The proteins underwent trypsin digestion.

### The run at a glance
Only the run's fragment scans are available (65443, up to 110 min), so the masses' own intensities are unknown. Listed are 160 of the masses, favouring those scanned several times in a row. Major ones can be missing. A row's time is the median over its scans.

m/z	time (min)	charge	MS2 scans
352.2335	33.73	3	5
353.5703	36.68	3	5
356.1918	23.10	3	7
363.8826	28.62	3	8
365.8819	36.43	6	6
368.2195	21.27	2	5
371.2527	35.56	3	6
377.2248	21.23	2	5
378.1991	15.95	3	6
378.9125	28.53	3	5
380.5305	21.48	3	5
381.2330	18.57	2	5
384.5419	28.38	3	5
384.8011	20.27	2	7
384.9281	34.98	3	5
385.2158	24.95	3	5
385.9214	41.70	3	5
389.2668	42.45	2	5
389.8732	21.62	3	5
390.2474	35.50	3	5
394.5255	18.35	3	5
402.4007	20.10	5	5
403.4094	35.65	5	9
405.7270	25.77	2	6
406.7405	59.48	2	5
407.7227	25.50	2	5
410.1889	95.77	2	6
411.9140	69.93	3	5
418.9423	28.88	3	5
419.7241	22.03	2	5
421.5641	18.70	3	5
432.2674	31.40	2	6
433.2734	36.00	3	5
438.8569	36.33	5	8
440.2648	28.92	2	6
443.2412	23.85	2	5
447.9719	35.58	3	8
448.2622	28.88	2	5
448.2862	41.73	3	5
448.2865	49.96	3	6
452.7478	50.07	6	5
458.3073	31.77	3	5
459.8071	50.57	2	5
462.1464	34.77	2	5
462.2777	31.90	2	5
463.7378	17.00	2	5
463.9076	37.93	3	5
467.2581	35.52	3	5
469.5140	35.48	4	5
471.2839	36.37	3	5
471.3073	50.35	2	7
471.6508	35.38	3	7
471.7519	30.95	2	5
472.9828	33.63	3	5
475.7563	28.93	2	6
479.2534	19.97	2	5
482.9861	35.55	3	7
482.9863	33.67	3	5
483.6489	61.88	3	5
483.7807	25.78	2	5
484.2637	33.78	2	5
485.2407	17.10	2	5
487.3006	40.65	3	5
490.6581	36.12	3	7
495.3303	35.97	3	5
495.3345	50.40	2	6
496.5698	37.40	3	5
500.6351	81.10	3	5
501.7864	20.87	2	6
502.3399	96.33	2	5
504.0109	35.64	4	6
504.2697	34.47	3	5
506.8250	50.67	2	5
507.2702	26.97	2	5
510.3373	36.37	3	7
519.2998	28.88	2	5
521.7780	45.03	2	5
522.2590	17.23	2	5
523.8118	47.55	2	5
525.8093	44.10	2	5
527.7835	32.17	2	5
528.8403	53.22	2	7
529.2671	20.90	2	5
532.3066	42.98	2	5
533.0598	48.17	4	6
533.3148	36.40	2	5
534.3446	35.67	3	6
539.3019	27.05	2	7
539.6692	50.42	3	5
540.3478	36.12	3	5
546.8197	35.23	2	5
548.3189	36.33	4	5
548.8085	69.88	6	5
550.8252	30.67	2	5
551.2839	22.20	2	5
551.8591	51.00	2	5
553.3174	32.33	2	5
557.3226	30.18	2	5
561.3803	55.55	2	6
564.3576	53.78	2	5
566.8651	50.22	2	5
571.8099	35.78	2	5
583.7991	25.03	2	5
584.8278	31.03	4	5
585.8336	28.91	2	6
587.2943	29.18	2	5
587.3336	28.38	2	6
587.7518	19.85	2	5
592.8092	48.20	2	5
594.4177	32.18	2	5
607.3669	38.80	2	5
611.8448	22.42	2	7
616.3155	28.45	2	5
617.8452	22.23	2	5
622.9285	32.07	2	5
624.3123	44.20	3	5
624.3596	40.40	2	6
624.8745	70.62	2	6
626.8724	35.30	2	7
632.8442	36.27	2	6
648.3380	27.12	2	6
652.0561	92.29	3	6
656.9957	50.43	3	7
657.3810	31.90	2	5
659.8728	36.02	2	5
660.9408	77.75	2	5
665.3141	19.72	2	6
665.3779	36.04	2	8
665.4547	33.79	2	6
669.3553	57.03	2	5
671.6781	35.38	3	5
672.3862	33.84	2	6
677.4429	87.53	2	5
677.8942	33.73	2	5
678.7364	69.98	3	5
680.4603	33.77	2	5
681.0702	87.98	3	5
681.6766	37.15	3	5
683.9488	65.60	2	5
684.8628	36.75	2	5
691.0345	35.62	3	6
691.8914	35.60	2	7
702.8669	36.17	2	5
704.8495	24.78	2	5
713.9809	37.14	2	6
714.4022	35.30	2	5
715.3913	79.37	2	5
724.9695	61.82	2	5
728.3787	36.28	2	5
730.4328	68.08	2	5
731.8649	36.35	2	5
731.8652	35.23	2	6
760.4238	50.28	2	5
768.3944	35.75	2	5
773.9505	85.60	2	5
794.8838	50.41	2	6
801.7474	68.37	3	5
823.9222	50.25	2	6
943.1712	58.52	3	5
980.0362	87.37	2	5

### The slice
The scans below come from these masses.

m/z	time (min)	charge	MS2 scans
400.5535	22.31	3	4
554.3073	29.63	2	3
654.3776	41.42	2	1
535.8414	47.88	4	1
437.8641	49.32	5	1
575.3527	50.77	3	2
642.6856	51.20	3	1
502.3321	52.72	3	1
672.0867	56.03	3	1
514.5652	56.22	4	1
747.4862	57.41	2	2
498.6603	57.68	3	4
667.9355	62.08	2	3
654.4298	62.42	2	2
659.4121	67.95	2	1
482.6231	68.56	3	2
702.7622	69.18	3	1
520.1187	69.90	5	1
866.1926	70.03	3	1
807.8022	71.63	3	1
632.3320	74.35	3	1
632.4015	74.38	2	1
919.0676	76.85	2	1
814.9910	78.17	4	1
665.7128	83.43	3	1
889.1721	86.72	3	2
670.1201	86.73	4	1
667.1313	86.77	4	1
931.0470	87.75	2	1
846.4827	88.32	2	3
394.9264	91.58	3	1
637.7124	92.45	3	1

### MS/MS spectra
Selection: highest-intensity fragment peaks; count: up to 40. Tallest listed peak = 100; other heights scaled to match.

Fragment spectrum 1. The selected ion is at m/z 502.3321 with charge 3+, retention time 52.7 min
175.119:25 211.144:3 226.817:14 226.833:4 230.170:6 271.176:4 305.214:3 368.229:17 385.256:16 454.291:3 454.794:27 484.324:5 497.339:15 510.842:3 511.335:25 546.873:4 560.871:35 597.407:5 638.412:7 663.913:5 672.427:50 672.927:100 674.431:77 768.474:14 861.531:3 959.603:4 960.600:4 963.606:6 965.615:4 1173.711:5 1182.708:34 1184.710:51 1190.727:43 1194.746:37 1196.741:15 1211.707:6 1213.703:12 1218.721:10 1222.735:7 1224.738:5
Matched peaks: y1 175.119 | y3 385.256 | y4 484.324 | y5 597.407 | y7 768.474 | b3++ 454.794 | b4++ 511.335 | b5++ 560.871 | y2-NH3 271.176 | y3-NH3 368.229 | intact tag 305.214
First choice: [+304.2071]-K[+304.2071]GNIVPLR
Estimated probability: 99%

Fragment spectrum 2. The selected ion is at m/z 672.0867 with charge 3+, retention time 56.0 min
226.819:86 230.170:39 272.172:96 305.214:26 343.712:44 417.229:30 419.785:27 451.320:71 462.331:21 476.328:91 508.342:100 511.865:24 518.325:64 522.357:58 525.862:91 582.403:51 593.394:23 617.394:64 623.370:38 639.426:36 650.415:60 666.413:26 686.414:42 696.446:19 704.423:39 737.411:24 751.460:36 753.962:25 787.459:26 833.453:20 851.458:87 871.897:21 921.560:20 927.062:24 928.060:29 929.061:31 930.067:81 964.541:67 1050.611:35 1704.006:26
Matched peaks: y1 451.320 | y2 508.342 | y3 623.370 | y4 737.411 | y5 851.458 | y6 964.541 | b2++ 419.785 | b3++ 476.328 | b4++ 525.862 | b5++ 582.403 | b6++ 639.426 | b7++ 696.446 | b8++ 753.962 | precursor-NH3+++ 666.413 | intact tag 305.214
First choice: [+304.2071]-K[+304.2071]TLVLNNN[+0.9840]GK[+304.2071]
Estimated probability: 99%

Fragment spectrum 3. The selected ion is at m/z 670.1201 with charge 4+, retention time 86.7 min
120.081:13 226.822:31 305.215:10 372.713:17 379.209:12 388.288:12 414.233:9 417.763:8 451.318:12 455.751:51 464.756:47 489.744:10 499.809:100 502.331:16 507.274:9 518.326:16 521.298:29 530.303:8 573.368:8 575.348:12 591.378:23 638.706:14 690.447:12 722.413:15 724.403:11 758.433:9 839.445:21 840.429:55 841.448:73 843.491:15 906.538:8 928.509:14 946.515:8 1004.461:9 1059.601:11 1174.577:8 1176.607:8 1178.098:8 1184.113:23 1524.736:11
Matched peaks: y1 451.318 | y5++ 499.809 | y10++ 758.433 | y16+++ 724.403 | b2 507.274 | b6++ 489.744 | b13++ 840.429 | y4-NH3++ 417.763 | F immonium 120.081 | intact tag 305.215
First choice: [+304.2071]-SDEEGRALLAAFDFPFRK[+304.2071]
Estimated probability: 90%

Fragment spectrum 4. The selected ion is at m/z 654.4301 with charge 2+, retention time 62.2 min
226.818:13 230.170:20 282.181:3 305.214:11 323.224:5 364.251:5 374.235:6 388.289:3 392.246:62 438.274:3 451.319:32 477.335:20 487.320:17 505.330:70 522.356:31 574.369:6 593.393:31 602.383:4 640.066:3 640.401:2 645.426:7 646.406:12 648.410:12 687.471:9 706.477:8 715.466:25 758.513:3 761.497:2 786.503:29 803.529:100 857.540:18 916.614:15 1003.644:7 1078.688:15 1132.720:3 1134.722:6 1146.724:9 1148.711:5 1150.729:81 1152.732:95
Matched peaks: y1 451.319 | y2 522.356 | y3 593.393 | y4 706.477 | y5 803.529 | y6 916.614 | b1 392.246 | b2 505.330 | b3 602.383 | b4 715.466 | b5 786.503 | b6 857.540 | b2-H2O 487.320 | a1 364.251 | a2 477.335 | a4 687.471 | a5 758.513 | precursor-H2O++ 645.426 | int(PLA) 282.181 | intact tag 305.214
First choice: [+304.2071]-SLPLAAK[+304.2071]
Estimated probability: 99%

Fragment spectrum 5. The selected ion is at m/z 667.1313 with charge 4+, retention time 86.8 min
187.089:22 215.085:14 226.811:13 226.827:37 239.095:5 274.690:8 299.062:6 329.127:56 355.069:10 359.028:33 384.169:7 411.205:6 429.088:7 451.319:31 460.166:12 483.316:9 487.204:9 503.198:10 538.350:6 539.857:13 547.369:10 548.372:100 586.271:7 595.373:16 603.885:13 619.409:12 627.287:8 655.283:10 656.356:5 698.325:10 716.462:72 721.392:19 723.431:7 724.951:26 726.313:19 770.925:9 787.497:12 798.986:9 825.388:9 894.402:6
Matched peaks: y1 451.319 | y2 538.350 | y3 595.373 | y5 723.431 | b3++ 483.316 | b4++ 539.857 | b5++ 603.885 | b7++ 724.951
First choice: [+304.2071]-LK[+304.2071]DLQEIFMDTGAGSK[+304.2071]
Estimated probability: 99%

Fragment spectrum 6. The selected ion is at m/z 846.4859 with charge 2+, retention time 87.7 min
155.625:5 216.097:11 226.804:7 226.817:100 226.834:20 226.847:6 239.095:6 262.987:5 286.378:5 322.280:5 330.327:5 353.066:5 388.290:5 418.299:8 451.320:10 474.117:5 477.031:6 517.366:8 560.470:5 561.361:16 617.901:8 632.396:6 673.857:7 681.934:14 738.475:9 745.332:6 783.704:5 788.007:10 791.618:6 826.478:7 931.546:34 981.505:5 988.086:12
Matched peaks: none made
First choice: unassigned

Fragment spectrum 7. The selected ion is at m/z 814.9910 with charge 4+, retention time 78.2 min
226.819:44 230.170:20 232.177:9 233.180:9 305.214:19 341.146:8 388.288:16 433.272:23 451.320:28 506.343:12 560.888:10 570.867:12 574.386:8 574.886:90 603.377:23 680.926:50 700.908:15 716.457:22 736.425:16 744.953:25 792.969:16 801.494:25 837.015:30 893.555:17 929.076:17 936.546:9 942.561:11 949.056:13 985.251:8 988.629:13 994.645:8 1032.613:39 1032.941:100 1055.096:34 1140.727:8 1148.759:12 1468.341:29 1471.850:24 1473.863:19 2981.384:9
Matched peaks: y1 451.320 | y3++ 506.343 | y4 1140.727 | y4++ 570.867 | y6++ 700.908 | y7 1471.850 | y7++ 736.425 | y8++ 792.969 | y11++ 949.056 | y13++ 1055.096 | b1 433.272 | b3 603.377 | b4 716.457 | b5 1148.759 | b5++ 574.886 | b7++ 680.926 | b8++ 744.953 | b9++ 801.494 | b10++ 837.015 | b11++ 893.555 | b12++ 929.076 | y3-NH3 994.645 | int(PDQ) 341.146 | intact tag 305.214
First choice: [+304.2071]-QGLLK[+304.2071]PDQLALAMEEQK[+304.2071]K[+304.2071]
Estimated probability: 99%

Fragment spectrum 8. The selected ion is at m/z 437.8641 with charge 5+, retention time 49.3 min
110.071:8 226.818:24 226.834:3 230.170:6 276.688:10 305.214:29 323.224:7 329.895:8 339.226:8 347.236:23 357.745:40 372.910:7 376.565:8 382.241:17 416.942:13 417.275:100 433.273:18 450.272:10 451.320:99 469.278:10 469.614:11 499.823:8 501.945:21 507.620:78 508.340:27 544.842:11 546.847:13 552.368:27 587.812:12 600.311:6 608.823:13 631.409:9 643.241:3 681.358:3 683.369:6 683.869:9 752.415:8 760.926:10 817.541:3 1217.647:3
Matched peaks: none made
First choice: not identified

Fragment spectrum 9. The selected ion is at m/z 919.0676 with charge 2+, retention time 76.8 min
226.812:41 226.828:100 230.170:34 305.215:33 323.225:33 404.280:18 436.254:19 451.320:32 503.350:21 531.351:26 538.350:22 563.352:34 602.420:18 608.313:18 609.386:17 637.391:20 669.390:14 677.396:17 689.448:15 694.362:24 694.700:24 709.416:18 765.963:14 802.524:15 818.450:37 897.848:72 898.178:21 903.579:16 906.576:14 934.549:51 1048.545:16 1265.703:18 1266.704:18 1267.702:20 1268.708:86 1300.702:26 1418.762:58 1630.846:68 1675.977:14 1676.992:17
Matched peaks: y1 451.320 | y6 934.549 | b1 404.280 | b2 503.350 | b3 602.420 | b4 689.448 | b5 802.524 | b6 903.579 | intact tag 305.215
First choice: [+304.2071]-VVVSLTPSGLEK[+304.2071]
Estimated probability: 99%
Likely also present: [+304.2071]-GLM[+15.9949]AK[+304.2071]PDGSIIETPITANFR, charge 3, m/z 919.18; its peaks: y5 608.313 | y7 818.450 | y13 1418.762 | y15 1630.846

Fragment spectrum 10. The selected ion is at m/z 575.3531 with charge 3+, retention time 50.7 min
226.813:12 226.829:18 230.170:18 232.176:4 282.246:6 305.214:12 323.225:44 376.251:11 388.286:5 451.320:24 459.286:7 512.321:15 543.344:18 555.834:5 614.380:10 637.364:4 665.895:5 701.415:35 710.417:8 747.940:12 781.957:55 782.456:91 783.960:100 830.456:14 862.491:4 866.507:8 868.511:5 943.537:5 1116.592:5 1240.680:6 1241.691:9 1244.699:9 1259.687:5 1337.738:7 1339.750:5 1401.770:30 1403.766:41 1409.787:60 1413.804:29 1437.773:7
Matched peaks: y1 451.320 | y2 614.380 | y3 701.415 | b1 376.251 | b5++ 512.321 | b6++ 555.834 | b7++ 637.364 | y7-H2O++ 665.895 | intact tag 305.214
First choice: [+304.2071]-AASGK[+304.2071]SYK[+304.2071]
Estimated probability: 35%

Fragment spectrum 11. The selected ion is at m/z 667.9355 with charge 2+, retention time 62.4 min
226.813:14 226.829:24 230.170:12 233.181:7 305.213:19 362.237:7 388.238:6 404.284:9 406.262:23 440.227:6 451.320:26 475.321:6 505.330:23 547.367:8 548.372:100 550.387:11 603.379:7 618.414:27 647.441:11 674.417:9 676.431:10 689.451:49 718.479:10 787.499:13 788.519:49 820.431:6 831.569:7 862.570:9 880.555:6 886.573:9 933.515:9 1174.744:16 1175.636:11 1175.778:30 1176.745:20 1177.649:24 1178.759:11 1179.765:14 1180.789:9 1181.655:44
Matched peaks: y1 451.320 | y2 548.372 | y4 676.431 | b1 362.237 | b2 475.321 | b6 787.499 | intact tag 305.213
First choice: [+304.2071]-GLALAGPK[+304.2071]
Estimated probability: 70%

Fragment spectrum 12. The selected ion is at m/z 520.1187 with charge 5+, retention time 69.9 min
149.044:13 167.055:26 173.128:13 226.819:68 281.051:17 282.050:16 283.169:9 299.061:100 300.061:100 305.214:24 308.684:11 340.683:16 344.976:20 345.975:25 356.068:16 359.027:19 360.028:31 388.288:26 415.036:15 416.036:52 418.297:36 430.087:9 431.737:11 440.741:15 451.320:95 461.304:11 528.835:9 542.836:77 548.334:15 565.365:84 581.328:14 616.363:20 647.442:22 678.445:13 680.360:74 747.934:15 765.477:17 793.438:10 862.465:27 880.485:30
Matched peaks: y1 451.320 | y3 647.442 | b2 581.328 | b4++ 542.836 | b8++ 747.934 | intact tag 305.214
First choice: [+304.2071]-FEAK[+304.2071]PANQLLTQPVK[+304.2071]
Estimated probability: 90%

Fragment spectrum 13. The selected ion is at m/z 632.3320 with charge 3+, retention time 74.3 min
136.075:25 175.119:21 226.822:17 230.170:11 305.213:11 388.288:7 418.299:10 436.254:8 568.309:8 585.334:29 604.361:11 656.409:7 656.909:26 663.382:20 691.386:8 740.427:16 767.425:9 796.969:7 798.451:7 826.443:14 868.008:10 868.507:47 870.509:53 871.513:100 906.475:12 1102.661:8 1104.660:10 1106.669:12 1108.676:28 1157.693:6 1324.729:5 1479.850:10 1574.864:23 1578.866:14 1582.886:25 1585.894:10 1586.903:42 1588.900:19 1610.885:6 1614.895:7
Matched peaks: y1 175.119 | y5 691.386 | y7 906.475 | b1 436.254 | b4 663.382 | b5 826.443 | a5 798.451 | Y immonium 136.075 | intact tag 305.213
First choice: [+304.2071]-MLGGYYSQQQFLR
Estimated probability: 85%

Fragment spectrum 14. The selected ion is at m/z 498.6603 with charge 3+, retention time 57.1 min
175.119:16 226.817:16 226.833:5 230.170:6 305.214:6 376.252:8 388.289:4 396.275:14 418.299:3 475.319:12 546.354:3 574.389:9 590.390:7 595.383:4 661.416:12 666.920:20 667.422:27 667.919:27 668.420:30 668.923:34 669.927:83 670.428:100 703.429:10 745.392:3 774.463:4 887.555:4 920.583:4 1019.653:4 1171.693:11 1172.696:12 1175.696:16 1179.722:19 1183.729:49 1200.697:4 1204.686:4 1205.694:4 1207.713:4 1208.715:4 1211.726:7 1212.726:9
Matched peaks: y1 175.119 | y4++ 396.275 | y5 920.583 | y6 1019.653 | b1 376.252 | b2 475.319 | b3 574.389 | b4 703.429 | b5 774.463 | b6 887.555 | y2-NH3 590.390 | intact tag 305.214
First choice: [+304.2071]-AVVEALK[+304.2071]R
Estimated probability: 90%

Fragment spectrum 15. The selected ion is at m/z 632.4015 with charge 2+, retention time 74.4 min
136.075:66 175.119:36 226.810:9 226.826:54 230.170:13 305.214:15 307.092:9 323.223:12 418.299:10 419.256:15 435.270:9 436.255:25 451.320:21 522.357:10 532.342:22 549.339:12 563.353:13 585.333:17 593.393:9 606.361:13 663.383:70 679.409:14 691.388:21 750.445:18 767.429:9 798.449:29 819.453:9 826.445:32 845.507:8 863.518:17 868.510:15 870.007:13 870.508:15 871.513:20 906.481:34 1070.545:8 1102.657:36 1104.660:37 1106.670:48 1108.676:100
Matched peaks: y1 175.119 | b6 863.518 | b6-H2O 845.507 | intact tag 305.214
First choice: [+304.2071]-SVTALSILR
Estimated probability: 90%

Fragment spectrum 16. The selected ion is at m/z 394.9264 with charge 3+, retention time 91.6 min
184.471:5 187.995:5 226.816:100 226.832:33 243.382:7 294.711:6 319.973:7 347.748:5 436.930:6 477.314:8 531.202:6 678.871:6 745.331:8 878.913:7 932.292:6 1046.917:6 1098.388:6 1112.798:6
Matched peaks: none made
First choice: not identified

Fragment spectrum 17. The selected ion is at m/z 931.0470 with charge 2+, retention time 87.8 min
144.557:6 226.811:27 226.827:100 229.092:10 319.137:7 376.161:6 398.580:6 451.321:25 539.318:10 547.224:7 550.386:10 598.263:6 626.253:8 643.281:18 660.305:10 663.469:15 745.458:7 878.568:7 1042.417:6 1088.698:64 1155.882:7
Matched peaks: y1 451.321 | y2 550.386 | y3 663.469 | y5 878.568 | y7 1088.698 | b2 229.092 | b3 376.161 | b5 547.224 | b6 660.305 | b6-NH3 643.281 | int(NFG) 319.137 | int(PLSQL) 539.318
First choice: NNFGNLIPLSQLVK[+304.2071]
Estimated probability: 99%

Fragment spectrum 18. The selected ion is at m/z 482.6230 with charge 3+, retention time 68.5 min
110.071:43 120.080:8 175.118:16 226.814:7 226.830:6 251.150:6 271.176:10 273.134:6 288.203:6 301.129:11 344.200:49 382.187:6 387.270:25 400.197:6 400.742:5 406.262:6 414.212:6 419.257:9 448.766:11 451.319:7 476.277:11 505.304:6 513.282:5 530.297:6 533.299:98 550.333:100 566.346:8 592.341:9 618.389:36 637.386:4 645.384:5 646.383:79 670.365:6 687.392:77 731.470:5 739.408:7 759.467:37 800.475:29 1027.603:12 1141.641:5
Matched peaks: y1 175.118 | y2 288.203 | y3 387.270 | y4 550.333 | y5 687.392 | y5++ 344.200 | y6 800.475 | y6++ 400.742 | y9 1027.603 | b1 419.257 | b2 476.277 | b3 533.299 | b4 646.383 | b5 759.467 | b6++ 448.766 | b7++ 530.297 | y2-NH3 271.176 | y5-NH3 670.365 | a3 505.304 | a4 618.389 | a5 731.470 | int(LH) 251.150 | int(HY-CO) 273.134 | int(HY) 301.129 | int(HYV) 400.197 | int(LHY) 414.212 | int(LHYV) 513.282 | H immonium 110.071
First choice: [+304.2071]-NGGILHYVLR
Estimated probability: 99%

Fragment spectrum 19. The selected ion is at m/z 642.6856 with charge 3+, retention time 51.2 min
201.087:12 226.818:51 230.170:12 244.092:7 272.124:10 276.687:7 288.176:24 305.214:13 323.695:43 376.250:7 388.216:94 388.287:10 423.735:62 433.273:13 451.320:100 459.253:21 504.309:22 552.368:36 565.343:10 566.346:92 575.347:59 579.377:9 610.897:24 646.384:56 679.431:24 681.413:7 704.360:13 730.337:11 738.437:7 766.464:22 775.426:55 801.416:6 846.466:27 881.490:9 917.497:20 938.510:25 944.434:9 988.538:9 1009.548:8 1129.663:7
Matched peaks: y1 451.320 | y2 566.346 | y3 679.431 | y4 766.464 | y5 881.490 | y6 938.510 | y7 1009.548 | b1 433.273 | b2 504.309 | b3 575.347 | b4 646.384 | b5 775.426 | b6 846.466 | b7 917.497 | b8 988.538 | int(AQ[+0.9840]) 201.087 | int(AGD) 244.092 | int(AAQ[+0.9840]) 272.124 | intact tag 305.214
First choice: [+304.2071]-QAAAQ[+0.9840]AAAGDSLDK[+304.2071]
Estimated probability: 99%

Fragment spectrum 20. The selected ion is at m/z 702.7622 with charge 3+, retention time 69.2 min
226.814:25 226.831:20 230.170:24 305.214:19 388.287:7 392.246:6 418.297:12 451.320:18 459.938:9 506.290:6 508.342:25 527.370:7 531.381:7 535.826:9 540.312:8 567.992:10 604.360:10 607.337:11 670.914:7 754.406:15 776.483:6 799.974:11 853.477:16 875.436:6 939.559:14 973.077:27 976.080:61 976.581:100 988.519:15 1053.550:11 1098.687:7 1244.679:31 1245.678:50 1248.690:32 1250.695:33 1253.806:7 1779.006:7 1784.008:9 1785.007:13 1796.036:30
Matched peaks: y1 451.320 | y2 508.342 | y4++ 527.370 | y6 1253.806 | b1 392.246 | b2 506.290 | b3 607.337 | b4 754.406 | b5 853.477 | b7 1053.550 | b9++ 799.974 | intact tag 305.214
First choice: [+304.2071]-SNTFVAELK[+304.2071]GK[+304.2071]
Estimated probability: 99%

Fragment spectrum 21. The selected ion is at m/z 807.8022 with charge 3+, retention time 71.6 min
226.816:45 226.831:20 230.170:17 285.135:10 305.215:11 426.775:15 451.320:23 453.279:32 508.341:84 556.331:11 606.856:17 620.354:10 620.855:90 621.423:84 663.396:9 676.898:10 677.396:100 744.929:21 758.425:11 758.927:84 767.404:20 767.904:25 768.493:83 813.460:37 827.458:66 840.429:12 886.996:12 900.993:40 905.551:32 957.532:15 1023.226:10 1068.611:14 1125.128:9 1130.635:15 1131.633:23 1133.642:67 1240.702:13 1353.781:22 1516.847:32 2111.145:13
Matched peaks: y1 451.320 | y2 508.341 | y3 621.423 | y4 768.493 | y5 905.551 | y5++ 453.279 | y6 1068.611 | b2++ 426.775 | b5++ 556.331 | b6 1240.702 | b6++ 620.855 | b7 1353.781 | b7++ 677.396 | b8 1516.847 | b8++ 758.927 | b9++ 827.458 | b10++ 900.993 | b11++ 957.532 | int(HF) 285.135 | intact tag 305.215
First choice: [+304.2071]-K[+304.2071]DSTAELYHFIGK[+304.2071]
Estimated probability: 99%

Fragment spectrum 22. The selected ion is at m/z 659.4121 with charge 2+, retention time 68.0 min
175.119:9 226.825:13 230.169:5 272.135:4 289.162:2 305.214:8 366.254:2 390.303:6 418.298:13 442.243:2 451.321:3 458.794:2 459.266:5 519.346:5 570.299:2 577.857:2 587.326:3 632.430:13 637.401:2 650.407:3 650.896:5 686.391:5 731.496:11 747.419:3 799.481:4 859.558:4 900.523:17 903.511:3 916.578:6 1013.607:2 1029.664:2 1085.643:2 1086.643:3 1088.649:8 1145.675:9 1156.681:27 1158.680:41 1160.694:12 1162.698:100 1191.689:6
Matched peaks: y1 175.119 | y2 289.162 | y4 459.266 | y5 587.326 | y6 686.391 | y7 799.481 | y8 900.523 | b1 418.298 | b2 519.346 | b3 632.430 | b4 731.496 | b5 859.558 | b6 916.578 | b7 1029.664 | y2-NH3 272.135 | y4-NH3 442.243 | y5-NH3 570.299 | a1 390.303 | precursor-H2O++ 650.407 | precursor-NH3++ 650.896 | intact tag 305.214
First choice: [+304.2071]-ITLVQGLNR
Estimated probability: 99%

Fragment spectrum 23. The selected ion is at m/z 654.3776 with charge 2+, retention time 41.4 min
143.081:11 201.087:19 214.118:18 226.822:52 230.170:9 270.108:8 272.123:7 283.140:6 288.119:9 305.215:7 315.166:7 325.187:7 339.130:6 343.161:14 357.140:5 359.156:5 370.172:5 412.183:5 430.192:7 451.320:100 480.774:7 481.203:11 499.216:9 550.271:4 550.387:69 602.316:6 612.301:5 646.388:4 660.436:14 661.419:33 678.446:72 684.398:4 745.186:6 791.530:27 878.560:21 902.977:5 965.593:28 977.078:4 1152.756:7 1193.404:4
Matched peaks: y1 451.320 | y2 550.387 | y3 678.446 | y4 791.530 | y5 878.560 | y6 965.593 | b2 143.081 | b3 214.118 | b4 343.161 | b5 430.192 | y3-H2O 660.436 | y3-NH3 661.419 | b5-H2O 412.183 | b6-H2O 499.216 | b7-H2O 612.301 | a4 315.166 | int(AE) 201.087 | int(AES-H2O) 270.108 | int(AAE) 272.123 | int(AES) 288.119 | int(AAES) 359.156 | intact tag 305.215
First choice: AAAESSIQVK[+304.2071]
Estimated probability: 99%

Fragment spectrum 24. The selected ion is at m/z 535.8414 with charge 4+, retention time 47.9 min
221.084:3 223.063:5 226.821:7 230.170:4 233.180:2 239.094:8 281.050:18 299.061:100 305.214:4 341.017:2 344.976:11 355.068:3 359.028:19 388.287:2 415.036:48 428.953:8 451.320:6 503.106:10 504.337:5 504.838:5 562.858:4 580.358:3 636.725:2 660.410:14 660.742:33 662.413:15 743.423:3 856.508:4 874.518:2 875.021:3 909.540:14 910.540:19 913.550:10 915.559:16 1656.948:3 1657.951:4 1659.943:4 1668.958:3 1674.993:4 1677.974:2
Matched peaks: y1 451.320 | y2 580.358 | y3 743.423 | y4 856.508 | b3+++ 428.953 | intact tag 305.214
First choice: [+304.2071]-K[+304.2071]K[+304.2071]DIYEK[+304.2071]
Estimated probability: 70%

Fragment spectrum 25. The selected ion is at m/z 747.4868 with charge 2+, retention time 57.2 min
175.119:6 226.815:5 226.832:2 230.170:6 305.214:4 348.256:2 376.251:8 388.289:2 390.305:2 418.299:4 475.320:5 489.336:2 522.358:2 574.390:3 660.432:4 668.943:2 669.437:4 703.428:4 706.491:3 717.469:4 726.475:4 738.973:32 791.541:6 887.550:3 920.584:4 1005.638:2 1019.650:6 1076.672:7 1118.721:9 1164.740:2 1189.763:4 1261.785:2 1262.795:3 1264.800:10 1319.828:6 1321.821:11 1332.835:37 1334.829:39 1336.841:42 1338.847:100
The same neutral mass as scan 14, in a different charge state and at about the same time. Recurring here: that scan's b1, b2, b3, b4, b6, y1, y5 and y6.
Matched peaks: y1 175.119 | y4 791.541 | y5 920.584 | y6 1019.650 | y7 1118.721 | b1 376.251 | b2 475.320 | b3 574.390 | b4 703.428 | b6 887.550 | b7++ 660.432 | a1 348.256 | precursor-NH3++ 738.973 | intact tag 305.214
First choice: [+304.2071]-AVVEALK[+304.2071]R
Estimated probability: 99%

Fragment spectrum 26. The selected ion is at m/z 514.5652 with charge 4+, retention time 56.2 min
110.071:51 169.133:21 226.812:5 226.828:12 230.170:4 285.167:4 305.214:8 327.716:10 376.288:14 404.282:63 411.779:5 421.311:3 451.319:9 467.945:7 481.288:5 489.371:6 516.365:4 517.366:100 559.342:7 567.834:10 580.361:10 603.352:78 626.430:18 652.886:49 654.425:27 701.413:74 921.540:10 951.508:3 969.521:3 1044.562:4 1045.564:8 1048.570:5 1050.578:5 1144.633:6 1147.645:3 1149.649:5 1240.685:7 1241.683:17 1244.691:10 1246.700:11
Matched peaks: y1 451.319 | y2 580.361 | y5 921.540 | y7++ 567.834 | y8++ 603.352 | y9++ 652.886 | y10++ 701.413 | y10+++ 467.945 | b1 404.282 | b2 517.366 | b3 654.425 | b3++ 327.716 | b8-NH3++ 559.342 | a1 376.288 | a2 489.371 | a3 626.430 | int(AGR) 285.167 | int(PVAGR) 481.288 | H immonium 110.071 | intact tag 305.214
First choice: [+304.2071]-VLHPVAGRPMIEK[+304.2071]
Estimated probability: 99%

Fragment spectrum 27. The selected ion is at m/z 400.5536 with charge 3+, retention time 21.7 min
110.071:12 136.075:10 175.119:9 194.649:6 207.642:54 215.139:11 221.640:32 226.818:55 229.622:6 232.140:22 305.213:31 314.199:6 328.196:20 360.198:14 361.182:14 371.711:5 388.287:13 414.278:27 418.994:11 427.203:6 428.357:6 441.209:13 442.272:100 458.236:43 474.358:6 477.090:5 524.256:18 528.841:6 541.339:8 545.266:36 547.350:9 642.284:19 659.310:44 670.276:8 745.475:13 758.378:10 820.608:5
Matched peaks: y1 175.119 | y2 232.140 | y3 361.182 | y4 458.236 | y4++ 229.622 | y5 545.266 | y6 659.310 | y7 758.378 | b1 442.272 | b1++ 221.640 | b2 541.339 | b3++ 328.196 | b4++ 371.711 | y4-NH3 441.209 | y6-NH3 642.284 | a1 414.278 | H immonium 110.071 | intact tag 305.213
First choice: [+304.2071]-HVNSPEGR
Estimated probability: 99%

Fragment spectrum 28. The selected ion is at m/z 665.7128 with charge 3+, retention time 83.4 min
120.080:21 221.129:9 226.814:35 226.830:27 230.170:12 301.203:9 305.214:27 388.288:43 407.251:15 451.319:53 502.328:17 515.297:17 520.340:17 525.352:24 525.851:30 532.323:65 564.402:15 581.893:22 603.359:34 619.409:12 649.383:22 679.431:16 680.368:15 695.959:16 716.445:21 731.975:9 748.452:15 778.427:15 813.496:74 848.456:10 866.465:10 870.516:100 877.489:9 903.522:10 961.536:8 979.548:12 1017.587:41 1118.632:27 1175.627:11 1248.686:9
Matched peaks: y4 532.323 | y5 603.359 | y6 716.445 | y7 813.496 | y7++ 407.251 | y8 870.516 | y9 1017.587 | y10 1118.632 | b3 619.409 | b4 748.452 | b5 877.489 | y4-NH3 515.297 | b3-H2O++ 301.203 | int(SK[+304.2071]-H2O) 502.328 | int(SK[+304.2071]) 520.340 | int(SK[+304.2071]E) 649.383 | int(SK[+304.2071]EE) 778.427 | F immonium 120.080 | intact tag 305.214
First choice: VSK[+304.2071]EETFGPLAPLFR
Estimated probability: 99%

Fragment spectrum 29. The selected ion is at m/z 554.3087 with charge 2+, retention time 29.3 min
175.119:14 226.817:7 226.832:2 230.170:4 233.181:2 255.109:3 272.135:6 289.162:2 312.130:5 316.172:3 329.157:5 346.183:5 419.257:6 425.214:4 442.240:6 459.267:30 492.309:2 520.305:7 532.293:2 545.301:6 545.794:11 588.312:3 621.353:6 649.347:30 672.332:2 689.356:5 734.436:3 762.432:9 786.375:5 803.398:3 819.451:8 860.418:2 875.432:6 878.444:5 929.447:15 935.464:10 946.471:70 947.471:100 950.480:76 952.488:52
Matched peaks: y1 175.119 | y2 289.162 | y3 346.183 | y4 459.267 | y5 588.312 | y6 689.356 | b1 419.257 | b2 520.305 | b3 649.347 | b4 762.432 | b5 819.451 | y2-NH3 272.135 | y3-NH3 329.157 | y4-NH3 442.240 | y6-NH3 672.332 | a2 492.309 | a3 621.353 | a4 734.436 | precursor-H2O++ 545.301 | precursor-NH3++ 545.794
First choice: [+304.2071]-NTELGNR
Estimated probability: 99%

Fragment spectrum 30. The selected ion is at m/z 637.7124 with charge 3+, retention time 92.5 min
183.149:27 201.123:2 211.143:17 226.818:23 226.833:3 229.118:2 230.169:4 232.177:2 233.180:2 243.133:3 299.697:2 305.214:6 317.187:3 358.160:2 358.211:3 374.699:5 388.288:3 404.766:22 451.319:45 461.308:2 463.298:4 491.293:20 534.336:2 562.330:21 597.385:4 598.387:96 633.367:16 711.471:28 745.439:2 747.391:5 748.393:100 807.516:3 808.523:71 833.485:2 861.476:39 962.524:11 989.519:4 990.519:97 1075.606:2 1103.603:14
Matched peaks: y1 451.319 | y2 598.387 | y2++ 299.697 | y3 711.471 | y4 808.523 | y4++ 404.766 | y5++ 461.308 | b1 491.293 | b2 562.330 | b3 633.367 | b4 748.393 | b5 861.476 | b6 990.519 | b7 1103.603 | a1 463.298 | a2 534.336 | a5 833.485 | a6 962.524 | a7 1075.606 | int(IP-CO) 183.149 | int(DL-CO) 201.123 | int(IP) 211.143 | int(DL) 229.118 | int(LE) 243.133 | int(DLE) 358.160 | int(PLF) 358.211 | intact tag 305.214
First choice: [+304.2071]-WAADLEIPLFK[+304.2071]
Estimated probability: 99%

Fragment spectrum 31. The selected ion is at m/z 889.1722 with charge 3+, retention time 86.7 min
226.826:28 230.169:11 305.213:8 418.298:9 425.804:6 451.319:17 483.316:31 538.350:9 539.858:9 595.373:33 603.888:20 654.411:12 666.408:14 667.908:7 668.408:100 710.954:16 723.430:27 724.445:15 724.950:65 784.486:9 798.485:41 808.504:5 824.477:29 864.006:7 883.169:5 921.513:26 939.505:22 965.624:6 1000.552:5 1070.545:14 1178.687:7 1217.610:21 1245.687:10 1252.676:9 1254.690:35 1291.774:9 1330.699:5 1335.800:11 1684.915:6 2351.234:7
The same neutral mass as scan 5, at another charge and at about the same time. Recurring here: that scan's b3++, b4++, b5++, b7++, y1, y2, y3 and y5.
Matched peaks: y1 451.319 | y2 538.350 | y3 595.373 | y4 666.408 | y5 723.430 | y6 824.477 | y7 939.505 | y8 1070.545 | y9 1217.610 | y10 1330.699 | b1 418.298 | b2++ 425.804 | b3 965.624 | b3++ 483.316 | b4++ 539.858 | b5++ 603.888 | b6 1335.800 | b6++ 668.408 | b7++ 724.950 | b8++ 798.485 | b9++ 864.006 | b10++ 921.513 | b12++ 1000.552 | precursor-H2O+++ 883.169 | intact tag 305.213
First choice: [+304.2071]-LK[+304.2071]DLQEIFMDTGAGSK[+304.2071]
Estimated probability: 99%

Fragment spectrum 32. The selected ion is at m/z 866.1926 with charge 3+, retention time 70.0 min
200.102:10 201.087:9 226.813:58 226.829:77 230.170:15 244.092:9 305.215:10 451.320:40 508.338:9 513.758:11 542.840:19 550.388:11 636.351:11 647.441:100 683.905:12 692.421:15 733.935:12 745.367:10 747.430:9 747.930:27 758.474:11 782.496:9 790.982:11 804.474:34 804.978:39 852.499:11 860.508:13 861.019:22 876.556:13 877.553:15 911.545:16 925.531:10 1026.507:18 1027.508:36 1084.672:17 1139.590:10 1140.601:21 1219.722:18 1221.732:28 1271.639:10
Same neutral mass as scan 12, at another charge and at about the same time. The peaks in common include that scan's b4++, b8++, y1 and y3.
Matched peaks: y1 451.320 | y2 550.388 | y3 647.441 | y5 876.556 | b4 1084.672 | b4++ 542.840 | b7++ 683.905 | b8++ 747.930 | b9++ 804.474 | b10++ 861.019 | b11++ 911.545 | y4-NH3 758.474 | b10-NH3++ 852.499 | precursor-NH3+++ 860.508 | int(EA) 201.087 | intact tag 305.215 | b9++ isotope 804.978 | y5 isotope 877.553
First choice: [+304.2071]-FEAK[+304.2071]PANQLLTQPVK[+304.2071]
Estimated probability: 99%

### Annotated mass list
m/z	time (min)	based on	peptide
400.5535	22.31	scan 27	[+304.2071]-HVNSPEGR
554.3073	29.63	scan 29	[+304.2071]-NTELGNR
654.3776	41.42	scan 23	AAAESSIQVK[+304.2071]
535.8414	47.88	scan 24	[+304.2071]-K[+304.2071]K[+304.2071]DIYEK[+304.2071] (uncertain)
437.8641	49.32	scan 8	unassigned
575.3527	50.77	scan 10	[+304.2071]-AASGK[+304.2071]SYK[+304.2071] (only a guess)
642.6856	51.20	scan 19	[+304.2071]-QAAAQ[+0.9840]AAAGDSLDK[+304.2071]
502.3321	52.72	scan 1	[+304.2071]-K[+304.2071]GNIVPLR
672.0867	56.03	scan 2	[+304.2071]-K[+304.2071]TLVLNNN[+0.9840]GK[+304.2071]
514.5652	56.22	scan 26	[+304.2071]-VLHPVAGRPMIEK[+304.2071]
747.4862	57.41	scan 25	[+304.2071]-AVVEALK[+304.2071]R
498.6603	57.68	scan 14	[+304.2071]-AVVEALK[+304.2071]R
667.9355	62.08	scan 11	[+304.2071]-GLALAGPK[+304.2071] (uncertain)
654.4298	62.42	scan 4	[+304.2071]-SLPLAAK[+304.2071]
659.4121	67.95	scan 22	[+304.2071]-ITLVQGLNR
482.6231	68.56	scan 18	[+304.2071]-NGGILHYVLR
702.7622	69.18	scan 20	[+304.2071]-SNTFVAELK[+304.2071]GK[+304.2071]
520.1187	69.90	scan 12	[+304.2071]-FEAK[+304.2071]PANQLLTQPVK[+304.2071]
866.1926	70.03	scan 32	[+304.2071]-FEAK[+304.2071]PANQLLTQPVK[+304.2071]
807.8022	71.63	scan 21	[+304.2071]-K[+304.2071]DSTAELYHFIGK[+304.2071]
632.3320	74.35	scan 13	[+304.2071]-MLGGYYSQQQFLR
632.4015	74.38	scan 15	[+304.2071]-SVTALSILR
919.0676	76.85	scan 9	[+304.2071]-VVVSLTPSGLEK[+304.2071]
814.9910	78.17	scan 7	[+304.2071]-QGLLK[+304.2071]PDQLALAMEEQK[+304.2071]K[+304.2071]
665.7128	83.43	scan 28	VSK[+304.2071]EETFGPLAPLFR
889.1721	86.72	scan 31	[+304.2071]-LK[+304.2071]DLQEIFMDTGAGSK[+304.2071]
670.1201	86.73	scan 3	[+304.2071]-SDEEGRALLAAFDFPFRK[+304.2071]
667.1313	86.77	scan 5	[+304.2071]-LK[+304.2071]DLQEIFMDTGAGSK[+304.2071]
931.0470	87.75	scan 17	NNFGNLIPLSQLVK[+304.2071]
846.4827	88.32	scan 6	unassigned
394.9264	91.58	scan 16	unassigned
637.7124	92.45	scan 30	[+304.2071]-WAADLEIPLFK[+304.2071]